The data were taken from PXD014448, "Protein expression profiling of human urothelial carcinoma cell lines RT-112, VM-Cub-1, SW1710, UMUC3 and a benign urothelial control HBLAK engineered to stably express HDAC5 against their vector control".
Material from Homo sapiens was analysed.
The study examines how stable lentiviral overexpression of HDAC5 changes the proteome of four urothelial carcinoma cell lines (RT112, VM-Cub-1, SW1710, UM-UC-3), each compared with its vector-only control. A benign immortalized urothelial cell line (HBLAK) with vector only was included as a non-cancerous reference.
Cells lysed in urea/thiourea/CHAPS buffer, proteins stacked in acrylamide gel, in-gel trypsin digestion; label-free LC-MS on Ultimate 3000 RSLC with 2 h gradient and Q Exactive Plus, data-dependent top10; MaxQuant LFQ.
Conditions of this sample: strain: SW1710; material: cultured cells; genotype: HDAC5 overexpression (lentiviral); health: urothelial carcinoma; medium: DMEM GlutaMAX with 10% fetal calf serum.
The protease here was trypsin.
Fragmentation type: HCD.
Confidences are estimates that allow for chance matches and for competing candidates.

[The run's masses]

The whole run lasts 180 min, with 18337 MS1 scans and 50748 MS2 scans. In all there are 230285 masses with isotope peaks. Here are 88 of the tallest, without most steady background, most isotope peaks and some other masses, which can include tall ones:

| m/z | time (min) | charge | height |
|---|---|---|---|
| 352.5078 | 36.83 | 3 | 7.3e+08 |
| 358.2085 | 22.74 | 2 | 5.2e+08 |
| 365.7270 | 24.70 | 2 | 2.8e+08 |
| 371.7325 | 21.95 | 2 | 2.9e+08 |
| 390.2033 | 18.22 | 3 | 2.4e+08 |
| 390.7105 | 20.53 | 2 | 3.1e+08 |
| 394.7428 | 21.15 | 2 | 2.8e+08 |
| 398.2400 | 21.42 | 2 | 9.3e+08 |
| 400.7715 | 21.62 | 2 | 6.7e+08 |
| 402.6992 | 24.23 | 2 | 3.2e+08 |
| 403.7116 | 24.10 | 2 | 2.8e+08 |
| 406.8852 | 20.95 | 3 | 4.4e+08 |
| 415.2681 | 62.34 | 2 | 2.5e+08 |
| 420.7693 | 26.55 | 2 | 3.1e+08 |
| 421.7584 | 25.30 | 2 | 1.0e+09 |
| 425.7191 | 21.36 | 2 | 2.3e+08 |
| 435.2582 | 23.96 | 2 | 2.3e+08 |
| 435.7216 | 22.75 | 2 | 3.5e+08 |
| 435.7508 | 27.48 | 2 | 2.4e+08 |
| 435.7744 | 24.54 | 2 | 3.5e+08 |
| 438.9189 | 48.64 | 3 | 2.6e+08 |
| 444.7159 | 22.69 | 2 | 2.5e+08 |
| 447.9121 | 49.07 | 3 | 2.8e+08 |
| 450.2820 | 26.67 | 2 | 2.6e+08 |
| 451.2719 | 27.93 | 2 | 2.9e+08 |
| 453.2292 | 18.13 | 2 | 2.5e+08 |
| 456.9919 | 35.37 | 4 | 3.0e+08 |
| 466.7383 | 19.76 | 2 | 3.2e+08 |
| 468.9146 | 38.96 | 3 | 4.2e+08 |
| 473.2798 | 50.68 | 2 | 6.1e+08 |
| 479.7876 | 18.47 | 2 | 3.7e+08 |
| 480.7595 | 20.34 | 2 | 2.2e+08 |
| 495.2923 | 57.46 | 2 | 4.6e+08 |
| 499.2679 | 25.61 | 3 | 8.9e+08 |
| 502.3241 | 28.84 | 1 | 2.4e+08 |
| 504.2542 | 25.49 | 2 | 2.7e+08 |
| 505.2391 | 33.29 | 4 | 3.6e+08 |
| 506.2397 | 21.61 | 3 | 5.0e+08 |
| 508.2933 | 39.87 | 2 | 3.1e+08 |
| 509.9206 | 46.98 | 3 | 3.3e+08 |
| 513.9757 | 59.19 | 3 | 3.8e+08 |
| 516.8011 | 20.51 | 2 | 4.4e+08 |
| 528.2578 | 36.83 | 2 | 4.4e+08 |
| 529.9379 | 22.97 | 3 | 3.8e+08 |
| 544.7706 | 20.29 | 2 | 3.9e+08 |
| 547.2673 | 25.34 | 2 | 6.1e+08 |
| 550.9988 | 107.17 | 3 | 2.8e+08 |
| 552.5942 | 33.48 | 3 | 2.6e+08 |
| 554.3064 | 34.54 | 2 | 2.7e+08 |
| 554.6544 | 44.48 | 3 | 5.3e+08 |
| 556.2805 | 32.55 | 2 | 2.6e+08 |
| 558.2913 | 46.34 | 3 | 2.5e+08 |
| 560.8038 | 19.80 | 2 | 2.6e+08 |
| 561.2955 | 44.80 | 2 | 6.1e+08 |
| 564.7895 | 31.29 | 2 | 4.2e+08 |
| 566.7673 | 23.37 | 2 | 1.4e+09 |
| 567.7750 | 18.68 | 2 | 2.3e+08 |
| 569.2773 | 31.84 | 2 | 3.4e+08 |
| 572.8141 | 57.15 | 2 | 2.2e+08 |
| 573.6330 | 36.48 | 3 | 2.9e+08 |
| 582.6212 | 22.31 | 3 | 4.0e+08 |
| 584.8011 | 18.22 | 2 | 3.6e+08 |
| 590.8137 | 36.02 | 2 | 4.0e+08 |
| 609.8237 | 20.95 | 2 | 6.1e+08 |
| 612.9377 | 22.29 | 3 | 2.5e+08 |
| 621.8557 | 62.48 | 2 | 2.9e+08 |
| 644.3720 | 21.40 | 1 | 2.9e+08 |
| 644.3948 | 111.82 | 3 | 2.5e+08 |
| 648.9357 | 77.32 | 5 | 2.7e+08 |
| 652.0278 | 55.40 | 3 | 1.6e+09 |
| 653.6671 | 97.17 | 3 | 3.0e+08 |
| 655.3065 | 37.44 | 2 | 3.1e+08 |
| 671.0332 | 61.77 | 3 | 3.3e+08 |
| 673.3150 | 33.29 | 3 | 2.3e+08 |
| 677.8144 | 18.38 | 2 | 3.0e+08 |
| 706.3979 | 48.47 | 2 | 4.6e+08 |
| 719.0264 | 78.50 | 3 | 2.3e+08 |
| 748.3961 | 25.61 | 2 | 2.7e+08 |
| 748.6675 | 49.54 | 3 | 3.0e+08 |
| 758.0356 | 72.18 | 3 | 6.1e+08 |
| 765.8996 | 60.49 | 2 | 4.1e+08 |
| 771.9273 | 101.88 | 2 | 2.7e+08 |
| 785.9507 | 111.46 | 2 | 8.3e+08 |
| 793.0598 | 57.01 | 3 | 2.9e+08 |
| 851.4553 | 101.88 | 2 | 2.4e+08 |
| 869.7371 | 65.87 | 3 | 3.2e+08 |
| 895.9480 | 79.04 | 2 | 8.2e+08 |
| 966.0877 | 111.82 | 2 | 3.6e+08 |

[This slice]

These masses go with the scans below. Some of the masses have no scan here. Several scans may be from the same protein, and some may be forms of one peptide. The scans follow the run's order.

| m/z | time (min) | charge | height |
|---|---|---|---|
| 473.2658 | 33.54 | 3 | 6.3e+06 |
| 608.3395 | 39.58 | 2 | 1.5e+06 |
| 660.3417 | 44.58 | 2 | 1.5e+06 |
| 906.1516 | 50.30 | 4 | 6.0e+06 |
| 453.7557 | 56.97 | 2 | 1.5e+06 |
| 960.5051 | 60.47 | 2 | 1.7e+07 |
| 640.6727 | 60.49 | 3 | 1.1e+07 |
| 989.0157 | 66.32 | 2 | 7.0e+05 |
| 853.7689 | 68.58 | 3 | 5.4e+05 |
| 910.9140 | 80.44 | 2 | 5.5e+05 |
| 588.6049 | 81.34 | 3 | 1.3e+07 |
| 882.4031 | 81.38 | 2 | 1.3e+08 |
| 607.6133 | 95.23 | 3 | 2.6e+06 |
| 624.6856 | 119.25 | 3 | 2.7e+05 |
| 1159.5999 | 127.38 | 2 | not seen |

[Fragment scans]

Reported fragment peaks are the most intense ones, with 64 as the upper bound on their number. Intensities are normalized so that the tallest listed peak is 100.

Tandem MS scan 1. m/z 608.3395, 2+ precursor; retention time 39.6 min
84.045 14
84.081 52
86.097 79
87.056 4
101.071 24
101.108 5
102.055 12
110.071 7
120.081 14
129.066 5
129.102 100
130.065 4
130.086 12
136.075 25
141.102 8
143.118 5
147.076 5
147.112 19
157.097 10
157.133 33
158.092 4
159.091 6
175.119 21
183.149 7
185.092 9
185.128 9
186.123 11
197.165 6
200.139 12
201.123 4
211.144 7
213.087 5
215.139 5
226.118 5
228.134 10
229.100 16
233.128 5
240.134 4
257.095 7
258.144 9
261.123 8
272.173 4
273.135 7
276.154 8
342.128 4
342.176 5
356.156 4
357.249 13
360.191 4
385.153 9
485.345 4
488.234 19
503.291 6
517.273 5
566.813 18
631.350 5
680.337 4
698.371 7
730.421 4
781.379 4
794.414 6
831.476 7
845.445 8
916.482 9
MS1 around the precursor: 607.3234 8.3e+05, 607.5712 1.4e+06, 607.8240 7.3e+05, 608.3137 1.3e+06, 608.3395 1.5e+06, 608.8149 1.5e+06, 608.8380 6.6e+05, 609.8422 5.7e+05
Marked peaks: 129.102 is y1-H2O | 86.097 is imm(L/I) | 84.081 is imm(K-NH3) | 147.112 is y1 | 488.234 is y4 | 84.045 is imm(E-H2O) | 120.081 is imm(F) | 130.086 is y1-NH3 | 102.055 is imm(E) | 258.144 is y2-H2O | 276.154 is y2 | 845.445 is y7 | 698.371 is y6 | 101.108 is a1 | 342.128 is int. PDE
Interpretation: KIEFPLPDEK
Confidence: probable, 90%
Protein: 26S proteasome regulatory subunit 4 (PSMC1, P62191)

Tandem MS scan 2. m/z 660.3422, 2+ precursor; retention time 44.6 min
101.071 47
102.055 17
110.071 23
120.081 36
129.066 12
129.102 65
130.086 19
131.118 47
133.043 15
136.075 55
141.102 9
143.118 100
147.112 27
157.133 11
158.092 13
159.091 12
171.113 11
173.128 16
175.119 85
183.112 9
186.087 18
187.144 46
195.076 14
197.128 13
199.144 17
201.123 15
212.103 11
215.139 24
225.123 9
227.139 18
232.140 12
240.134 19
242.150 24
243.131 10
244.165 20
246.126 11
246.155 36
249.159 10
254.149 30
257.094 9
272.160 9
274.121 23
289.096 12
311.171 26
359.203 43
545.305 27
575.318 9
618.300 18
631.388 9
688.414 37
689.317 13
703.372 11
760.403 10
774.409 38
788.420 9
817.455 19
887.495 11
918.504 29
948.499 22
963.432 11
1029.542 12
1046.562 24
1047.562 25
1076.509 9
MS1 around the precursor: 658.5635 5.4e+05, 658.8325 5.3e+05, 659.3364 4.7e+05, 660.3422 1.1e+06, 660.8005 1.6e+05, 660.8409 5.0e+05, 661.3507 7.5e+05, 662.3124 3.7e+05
Marked peaks: 175.119 is y1 | 101.071 is imm(Q) | 688.414 is y6 | 120.081 is imm(F) | 918.504 is y8 | 1047.562 is y9 iso1 | 1046.562 is y9 | 274.121 is b2 | 817.455 is y7 | 102.055 is imm(E) | 133.043 is imm(C(cam)) | 158.092 is y1-NH3 | 1029.542 is y9-NH3 | 246.126 is a2 | 631.388 is y5
Interpretation: LC(cam)QTEGPFLVR
Confidence: confident, 99%
Protein: Sodium- and chloride-dependent taurine transporter (SLC6A6, P31641)

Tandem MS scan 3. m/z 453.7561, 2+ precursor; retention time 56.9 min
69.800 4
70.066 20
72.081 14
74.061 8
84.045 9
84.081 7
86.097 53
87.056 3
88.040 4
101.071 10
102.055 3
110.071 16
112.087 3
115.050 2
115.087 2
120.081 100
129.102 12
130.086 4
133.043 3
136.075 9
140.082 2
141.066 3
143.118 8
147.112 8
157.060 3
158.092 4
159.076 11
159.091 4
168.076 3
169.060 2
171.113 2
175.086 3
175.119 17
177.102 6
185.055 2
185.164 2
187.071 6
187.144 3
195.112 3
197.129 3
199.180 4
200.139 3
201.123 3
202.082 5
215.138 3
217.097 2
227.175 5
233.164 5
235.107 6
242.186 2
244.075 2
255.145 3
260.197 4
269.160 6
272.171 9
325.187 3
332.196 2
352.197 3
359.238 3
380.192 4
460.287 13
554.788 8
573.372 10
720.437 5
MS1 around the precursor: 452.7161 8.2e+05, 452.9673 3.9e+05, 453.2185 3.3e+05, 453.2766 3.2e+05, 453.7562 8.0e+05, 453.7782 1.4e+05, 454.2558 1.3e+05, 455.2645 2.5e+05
Marked peaks: 120.081 is imm(F) | 86.097 is imm(L/I) | 175.119 is y1 | 460.287 is y4 | 159.076 is a2 | 573.372 is y5 | 74.061 is imm(T) | 187.071 is b2 | 720.437 is y6 | 158.092 is y1-NH3 | 88.040 is a1 | 112.087 is imm(R-NH3) | 215.138 is int. LT | 187.144 is int. LT-CO | 359.238 is y3 | 197.129 is int. LT-H2O | 169.060 is b2-H2O | 332.196 is int. AFL
Interpretation: DAFLTLAR
Confidence: probable, 95%
Other contenders: GEFILATR (unlikely, 5%)
Protein: Histone acetyltransferase p300 (EP300, Q09472) (or a close relative)

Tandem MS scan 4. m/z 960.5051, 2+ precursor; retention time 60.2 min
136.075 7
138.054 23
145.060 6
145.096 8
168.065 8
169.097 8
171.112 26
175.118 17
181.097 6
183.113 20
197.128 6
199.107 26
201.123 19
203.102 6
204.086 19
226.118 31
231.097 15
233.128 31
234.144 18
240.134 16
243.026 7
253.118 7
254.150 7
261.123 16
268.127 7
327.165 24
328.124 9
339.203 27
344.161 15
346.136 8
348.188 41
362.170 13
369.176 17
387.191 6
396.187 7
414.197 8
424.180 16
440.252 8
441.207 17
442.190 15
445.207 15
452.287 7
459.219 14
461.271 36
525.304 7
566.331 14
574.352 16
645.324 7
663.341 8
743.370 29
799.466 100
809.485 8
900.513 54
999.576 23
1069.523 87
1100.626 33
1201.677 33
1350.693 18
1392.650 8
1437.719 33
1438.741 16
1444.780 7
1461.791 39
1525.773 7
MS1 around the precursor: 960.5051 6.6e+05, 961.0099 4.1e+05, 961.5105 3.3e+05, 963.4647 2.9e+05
Marked peaks: 799.466 is y7 | 900.513 is y8 | 348.188 is y3 | 1461.791 is y13 | 461.271 is y4 | 1100.626 is y10 | 1201.677 is y11 | 233.128 is int. PY-CO | 226.118 is int. PQ | 339.203 is int. PQI | 171.112 is int. TP-CO | 199.107 is int. TP | 327.165 is b4-H2O | 999.576 is y9 | 183.113 is b2-H2O | 201.123 is b2 | 234.144 is y2 | 441.207 is b5-H2O | 574.352 is y5 | 261.123 is int. PY | 240.134 is b3-H2O | 344.161 is int. PYT-H2O | 442.190 is b5-NH3 | 459.219 is b5 | 566.331 is int. PQIIN | 362.170 is int. PYT | 440.252 is int. TPQI | 346.136 is int. SGSN | 136.075 is imm(Y) | 452.287 is int. PQII | 145.060 is int. SG | 203.102 is int. TT | 181.097 is int. TP-H2O
Interpretation: LSGSNPYTTVTPQIINSK
Confidence: confident, 99%
Protein: Alpha-actinin-4 (ACTN4, O43707)

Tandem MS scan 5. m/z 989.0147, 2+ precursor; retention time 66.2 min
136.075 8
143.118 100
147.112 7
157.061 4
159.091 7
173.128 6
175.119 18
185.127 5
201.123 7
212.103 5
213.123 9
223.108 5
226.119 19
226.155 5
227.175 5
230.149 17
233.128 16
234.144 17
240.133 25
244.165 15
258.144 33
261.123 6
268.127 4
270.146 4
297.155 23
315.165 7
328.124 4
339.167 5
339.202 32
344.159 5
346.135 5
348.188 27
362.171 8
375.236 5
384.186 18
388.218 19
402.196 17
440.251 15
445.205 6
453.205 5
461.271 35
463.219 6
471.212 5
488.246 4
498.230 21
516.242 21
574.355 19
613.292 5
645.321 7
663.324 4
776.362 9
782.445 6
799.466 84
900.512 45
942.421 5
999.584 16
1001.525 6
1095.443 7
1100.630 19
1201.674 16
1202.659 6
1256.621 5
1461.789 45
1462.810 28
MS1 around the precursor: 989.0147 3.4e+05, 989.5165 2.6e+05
Compared with scan 4, this peptide measures about 57.02 Da heavier. Recurring here: scan 4's y4, y5, y7, y8, y9, y10, y11 and y13. Moved by the same mass: that scan's b2 to 258.144, b5 to 516.242.
Marked peaks: 143.118 is a1 | 799.466 is y7 | 900.512 is y8 | 1461.789 is y13 | 461.271 is y4 | 258.144 is b2 | 339.202 is int. PQI | 348.188 is y3 | 240.133 is b2-H2O | 297.155 is b3-H2O | 516.242 is b5 | 498.230 is b5-H2O | 226.119 is int. PQ | 1100.630 is y10 | 574.355 is y5 | 384.186 is b4-H2O | 234.144 is y2 | 230.149 is a2 | 402.196 is b4 | 999.584 is y9 | 1201.674 is y11 | 233.128 is int. PY-CO | 440.251 is int. TPQI | 776.362 is b7 | 136.075 is imm(Y) | 362.171 is int. PYT | 315.165 is b3 | 147.112 is y1 | 201.123 is int. TV | 261.123 is int. PY | 463.219 is int. PYTT | 782.445 is y7-NH3 | 173.128 is int. TV-CO | 346.135 is int. SGSN | 212.103 is int. NP | 344.159 is int. PYT-H2O | 227.175 is int. II | 613.292 is b6 | 488.246 is a5
Interpretation: (cam)-LSGSNPYTTVTPQIINSK
Confidence: likely, 75%
Protein: Alpha-actinin-4 (ACTN4, O43707), if the peptide is right

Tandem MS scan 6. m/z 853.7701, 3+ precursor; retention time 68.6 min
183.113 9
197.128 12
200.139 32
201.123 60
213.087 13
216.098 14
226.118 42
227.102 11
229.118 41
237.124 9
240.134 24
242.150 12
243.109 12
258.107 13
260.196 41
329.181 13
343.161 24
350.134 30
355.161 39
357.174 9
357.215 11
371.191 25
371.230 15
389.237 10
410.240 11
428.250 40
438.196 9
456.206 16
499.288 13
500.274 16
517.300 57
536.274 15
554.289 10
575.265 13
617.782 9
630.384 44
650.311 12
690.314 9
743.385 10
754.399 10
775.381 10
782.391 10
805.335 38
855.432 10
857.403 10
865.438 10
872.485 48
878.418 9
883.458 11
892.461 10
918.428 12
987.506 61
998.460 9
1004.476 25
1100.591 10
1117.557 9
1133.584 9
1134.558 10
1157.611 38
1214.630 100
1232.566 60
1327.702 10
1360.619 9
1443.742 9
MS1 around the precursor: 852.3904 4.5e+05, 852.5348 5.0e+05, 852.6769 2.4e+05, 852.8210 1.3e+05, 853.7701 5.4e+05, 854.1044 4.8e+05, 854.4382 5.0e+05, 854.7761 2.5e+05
Marked peaks: 1214.630 is y11 | 987.506 is y8 | 201.123 is a2 | 1232.566 is b11 | 517.300 is y4 | 872.485 is y7 | 630.384 is y5 | 226.118 is int. PQ | 229.118 is b2 | 260.196 is y2 | 428.250 is b4 | 355.161 is int. PQE | 1157.611 is y10 | 200.139 is int. KA | 350.134 is int. YAD | 371.191 is int. IQE | 343.161 is int. LDN | 500.274 is y4-NH3 | 456.206 is int. PQET | 371.230 is y3-H2O | 329.181 is int. EKA | 499.288 is y4-H2O | 258.107 is int. QE | 242.150 is int. QI | 243.109 is int. NQ | 357.215 is b3 | 883.458 is b8 | 410.240 is b4-H2O | 865.438 is b8-H2O | 389.237 is y3 | 1327.702 is y12 | 1100.591 is y9 | 782.391 is b7 | 1117.557 is b10 | 357.174 is int. ADIG
Interpretation: VEKAPQETYADIGGLDNQIQEIK
Confidence: confident, 99%
Protein: 26S proteasome regulatory subunit 4 (PSMC1, P62191)

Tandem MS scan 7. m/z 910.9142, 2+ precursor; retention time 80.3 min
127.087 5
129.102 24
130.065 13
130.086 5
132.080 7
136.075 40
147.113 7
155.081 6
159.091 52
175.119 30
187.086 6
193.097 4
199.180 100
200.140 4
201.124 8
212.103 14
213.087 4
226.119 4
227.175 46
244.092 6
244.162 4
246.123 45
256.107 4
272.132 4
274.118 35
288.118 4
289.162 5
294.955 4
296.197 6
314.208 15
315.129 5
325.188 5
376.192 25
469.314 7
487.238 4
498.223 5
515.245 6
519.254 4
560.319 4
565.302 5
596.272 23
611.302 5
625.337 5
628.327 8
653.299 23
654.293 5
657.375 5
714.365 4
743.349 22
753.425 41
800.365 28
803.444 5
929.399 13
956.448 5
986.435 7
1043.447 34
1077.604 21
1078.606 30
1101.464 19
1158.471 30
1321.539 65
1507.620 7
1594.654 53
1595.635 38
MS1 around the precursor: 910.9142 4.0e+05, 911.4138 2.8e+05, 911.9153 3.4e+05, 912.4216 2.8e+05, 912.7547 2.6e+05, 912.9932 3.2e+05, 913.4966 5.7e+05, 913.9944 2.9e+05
Marked peaks: 199.180 is a2 | 1321.539 is y10 | 1594.654 is y12 | 159.091 is imm(W) | 227.175 is b2 | 246.123 is int. SW-CO | 136.075 is imm(Y) | 274.118 is int. SW | 1043.447 is y8 | 175.119 is y1 | 1158.471 is y9 | 376.192 is y3 | 596.272 is y5 | 743.349 is y6 | 314.208 is b3 | 929.399 is y7 | 201.124 is int. IS | 1507.620 is y11 | 296.197 is b3-H2O | 289.162 is y2 | 272.132 is y2-NH3 | 256.107 is int. SW-H2O
Interpretation: LISWYDNE(cam)FGYSNR
Confidence: possible, 40%
Protein: Glyceraldehyde-3-phosphate dehydrogenase (GAPDH, P04406), if the peptide is right

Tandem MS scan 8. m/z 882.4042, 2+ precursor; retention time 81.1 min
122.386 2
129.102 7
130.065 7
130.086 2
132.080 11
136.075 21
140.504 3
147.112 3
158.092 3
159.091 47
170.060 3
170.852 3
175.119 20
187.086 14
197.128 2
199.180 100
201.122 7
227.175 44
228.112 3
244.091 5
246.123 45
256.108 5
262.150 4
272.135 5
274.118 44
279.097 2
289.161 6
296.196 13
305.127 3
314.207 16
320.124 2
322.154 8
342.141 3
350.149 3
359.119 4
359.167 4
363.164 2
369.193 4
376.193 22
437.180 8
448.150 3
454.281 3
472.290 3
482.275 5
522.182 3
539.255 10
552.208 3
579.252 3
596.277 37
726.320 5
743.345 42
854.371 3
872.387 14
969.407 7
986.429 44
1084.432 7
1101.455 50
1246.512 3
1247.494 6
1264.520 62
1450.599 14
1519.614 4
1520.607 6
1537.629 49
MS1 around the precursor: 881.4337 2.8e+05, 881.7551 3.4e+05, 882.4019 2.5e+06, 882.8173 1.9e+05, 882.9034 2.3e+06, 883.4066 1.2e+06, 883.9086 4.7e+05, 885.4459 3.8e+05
Marked peaks: 199.180 is a2 | 1264.520 is y10 | 1101.455 is y9 | 1537.629 is y12 | 159.091 is imm(W) | 246.123 is int. SW-CO | 274.118 is int. SW | 227.175 is b2 | 986.429 is y8 | 743.345 is y6 | 596.277 is y5 | 376.193 is y3 | 136.075 is imm(Y) | 175.119 is y1 | 314.207 is b3 | 1450.599 is y11 | 872.387 is y7 | 296.196 is b3-H2O | 539.255 is y4 | 322.154 is int. WY-CO | 437.180 is int. SWY | 201.122 is int. IS | 969.407 is y8-NH3 | 1084.432 is y9-NH3 | 1247.494 is y10-NH3 | 289.161 is y2 | 1520.607 is y12-NH3 | 482.275 is b4-H2O | 726.320 is y6-NH3 | 256.108 is int. SW-H2O | 272.135 is y2-NH3 | 244.091 is int. NE | 359.167 is y3-NH3 | 359.119 is int. DNE | 1519.614 is y12-H2O | 854.371 is y7-H2O | 1246.512 is y10-H2O | 350.149 is int. WY | 158.092 is y1-NH3 | 522.182 is int. YDNE | 552.208 is int. SWYD | 579.252 is y5-NH3 | 279.097 is int. YD
Interpretation: LISWYDNEFGYSNR
Confidence: confident, 99%
Protein: Glyceraldehyde-3-phosphate dehydrogenase (GAPDH, P04406)

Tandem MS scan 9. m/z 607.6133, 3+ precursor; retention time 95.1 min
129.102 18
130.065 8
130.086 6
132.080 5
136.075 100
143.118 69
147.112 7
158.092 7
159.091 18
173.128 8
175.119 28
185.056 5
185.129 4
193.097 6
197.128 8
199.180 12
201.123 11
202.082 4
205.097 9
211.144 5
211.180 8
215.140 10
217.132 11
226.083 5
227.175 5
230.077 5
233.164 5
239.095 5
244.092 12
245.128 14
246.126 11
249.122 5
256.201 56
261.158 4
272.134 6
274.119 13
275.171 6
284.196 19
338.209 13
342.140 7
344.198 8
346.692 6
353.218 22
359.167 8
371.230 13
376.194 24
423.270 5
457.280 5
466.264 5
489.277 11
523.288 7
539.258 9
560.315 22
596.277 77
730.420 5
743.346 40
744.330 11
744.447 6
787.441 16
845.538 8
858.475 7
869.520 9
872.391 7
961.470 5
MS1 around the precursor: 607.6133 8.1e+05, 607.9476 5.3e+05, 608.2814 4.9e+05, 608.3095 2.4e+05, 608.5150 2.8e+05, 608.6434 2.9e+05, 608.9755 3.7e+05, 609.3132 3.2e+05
Relative to scan 8, the neutral mass is about 57.02 Da heavier. Recurring here: that scan's y1, y3, y4, y5, y6 and y7. Shifted by that mass: scan 8's b2 to 284.196, b3 to 371.230.
Marked peaks: 136.075 is imm(Y) | 596.277 is y5 | 143.118 is a1 | 256.201 is a2 | 743.346 is y6 | 175.119 is y1 | 376.194 is y3 | 353.218 is b3-H2O | 284.196 is b2 | 159.091 is imm(W) | 274.119 is int. SW | 371.230 is b3 | 244.092 is int. NE | 201.123 is int. IS | 539.258 is y4 | 205.097 is int. FG | 359.167 is y3-NH3 | 173.128 is int. IS-CO | 158.092 is y1-NH3 | 872.391 is y7 | 272.134 is y2-NH3 | 230.077 is int. DN | 226.083 is int. NE-H2O | 202.082 is int. SN
Interpretation: (cam)-LISWYDNEFGYSNR
Confidence: likely, 70%
Protein: Glyceraldehyde-3-phosphate dehydrogenase (GAPDH, P04406), if the peptide is right

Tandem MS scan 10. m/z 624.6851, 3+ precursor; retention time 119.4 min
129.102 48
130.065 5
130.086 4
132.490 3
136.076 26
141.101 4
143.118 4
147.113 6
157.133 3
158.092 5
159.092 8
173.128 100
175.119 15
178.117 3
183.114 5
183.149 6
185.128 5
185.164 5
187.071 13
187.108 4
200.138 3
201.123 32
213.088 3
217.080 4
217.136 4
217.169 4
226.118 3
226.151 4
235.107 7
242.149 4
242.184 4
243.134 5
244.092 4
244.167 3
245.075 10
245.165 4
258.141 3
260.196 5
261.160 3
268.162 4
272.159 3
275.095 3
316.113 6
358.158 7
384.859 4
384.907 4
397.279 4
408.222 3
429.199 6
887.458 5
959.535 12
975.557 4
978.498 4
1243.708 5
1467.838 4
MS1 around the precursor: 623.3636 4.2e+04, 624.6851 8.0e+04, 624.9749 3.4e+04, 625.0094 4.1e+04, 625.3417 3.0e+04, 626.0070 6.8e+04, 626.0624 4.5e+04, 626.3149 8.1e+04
Marked peaks: none
Interpretation: none found

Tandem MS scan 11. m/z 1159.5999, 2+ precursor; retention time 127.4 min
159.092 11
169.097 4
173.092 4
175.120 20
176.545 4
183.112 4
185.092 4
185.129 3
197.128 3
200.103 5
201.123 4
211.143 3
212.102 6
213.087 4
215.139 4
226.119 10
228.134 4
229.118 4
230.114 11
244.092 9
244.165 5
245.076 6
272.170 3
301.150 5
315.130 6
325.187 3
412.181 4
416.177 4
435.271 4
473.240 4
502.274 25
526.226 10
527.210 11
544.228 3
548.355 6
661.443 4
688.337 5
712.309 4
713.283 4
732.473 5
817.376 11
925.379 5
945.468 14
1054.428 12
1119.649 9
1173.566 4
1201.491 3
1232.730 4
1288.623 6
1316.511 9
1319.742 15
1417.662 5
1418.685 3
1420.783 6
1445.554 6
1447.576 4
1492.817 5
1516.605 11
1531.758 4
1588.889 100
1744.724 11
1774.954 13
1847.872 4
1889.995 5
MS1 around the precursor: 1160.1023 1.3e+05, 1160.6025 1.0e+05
Marked peaks: 1588.889 is y14 | 175.120 is y1 | 1319.742 is y11 | 1774.954 is y15 | 230.114 is b2 | 159.092 is imm(W) | 527.210 is b5-NH3 | 526.226 is b5-H2O | 244.092 is int. QD | 1119.649 is y9 | 548.355 is y4 | 212.102 is b2-H2O | 1420.783 is y12 | 315.130 is int. AQD | 200.103 is int. AQ | 301.150 is b3 | 1889.995 is y16 | 732.473 is y6 | 661.443 is y5 | 412.181 is b4-NH3 | 1232.730 is y10 | 712.309 is b6-H2O | 173.092 is int. TA | 435.271 is y3 | 201.123 is int. SL | 169.097 is int. PA | 713.283 is b6-NH3 | 228.134 is int. LN | 213.087 is b2-NH3 | 183.112 is int. SL-H2O | 416.177 is int. TAQD | 185.129 is int. IA | 544.228 is b5
Interpretation: QTAQDWPATSLNC(cam)IAILFLR
Confidence: confident, 99%
Protein: Small ribosomal subunit protein mS39 (PTCD3, Q96EY7)

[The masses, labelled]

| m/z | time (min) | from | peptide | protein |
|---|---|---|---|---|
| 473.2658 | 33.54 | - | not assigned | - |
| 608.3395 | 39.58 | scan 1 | KIEFPLPDEK | PSMC1 |
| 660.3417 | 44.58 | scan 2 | LC(cam)QTEGPFLVR | SLC6A6 |
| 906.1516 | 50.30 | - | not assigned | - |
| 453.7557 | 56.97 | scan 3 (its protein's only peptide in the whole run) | DAFLTLAR | EP300 (or a close relative) (rests on one peptide) |
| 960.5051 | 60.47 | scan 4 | LSGSNPYTTVTPQIINSK | ACTN4 |
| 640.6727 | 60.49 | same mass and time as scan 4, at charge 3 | LSGSNPYTTVTPQIINSK | ACTN4 |
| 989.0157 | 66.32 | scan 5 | (cam)-LSGSNPYTTVTPQIINSK (uncertain) | ACTN4, if the peptide is right |
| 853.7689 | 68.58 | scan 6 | VEKAPQETYADIGGLDNQIQEIK | PSMC1 |
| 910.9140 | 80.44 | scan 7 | LISWYDNE(cam)FGYSNR (only a guess) | GAPDH, if the peptide is right |
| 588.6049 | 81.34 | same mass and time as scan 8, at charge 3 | LISWYDNEFGYSNR | GAPDH |
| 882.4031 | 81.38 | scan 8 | LISWYDNEFGYSNR | GAPDH |
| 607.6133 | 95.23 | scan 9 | (cam)-LISWYDNEFGYSNR (uncertain) | GAPDH, if the peptide is right |
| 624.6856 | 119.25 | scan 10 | not assigned | - |
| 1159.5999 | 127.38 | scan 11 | QTAQDWPATSLNC(cam)IAILFLR | PTCD3 |

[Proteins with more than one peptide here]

- Scans 1 and 6: 2 peptides of 26S proteasome regulatory subunit 4 (PSMC1, P62191). These scans cover residues 176-198 and 350-359 of its 440 residues.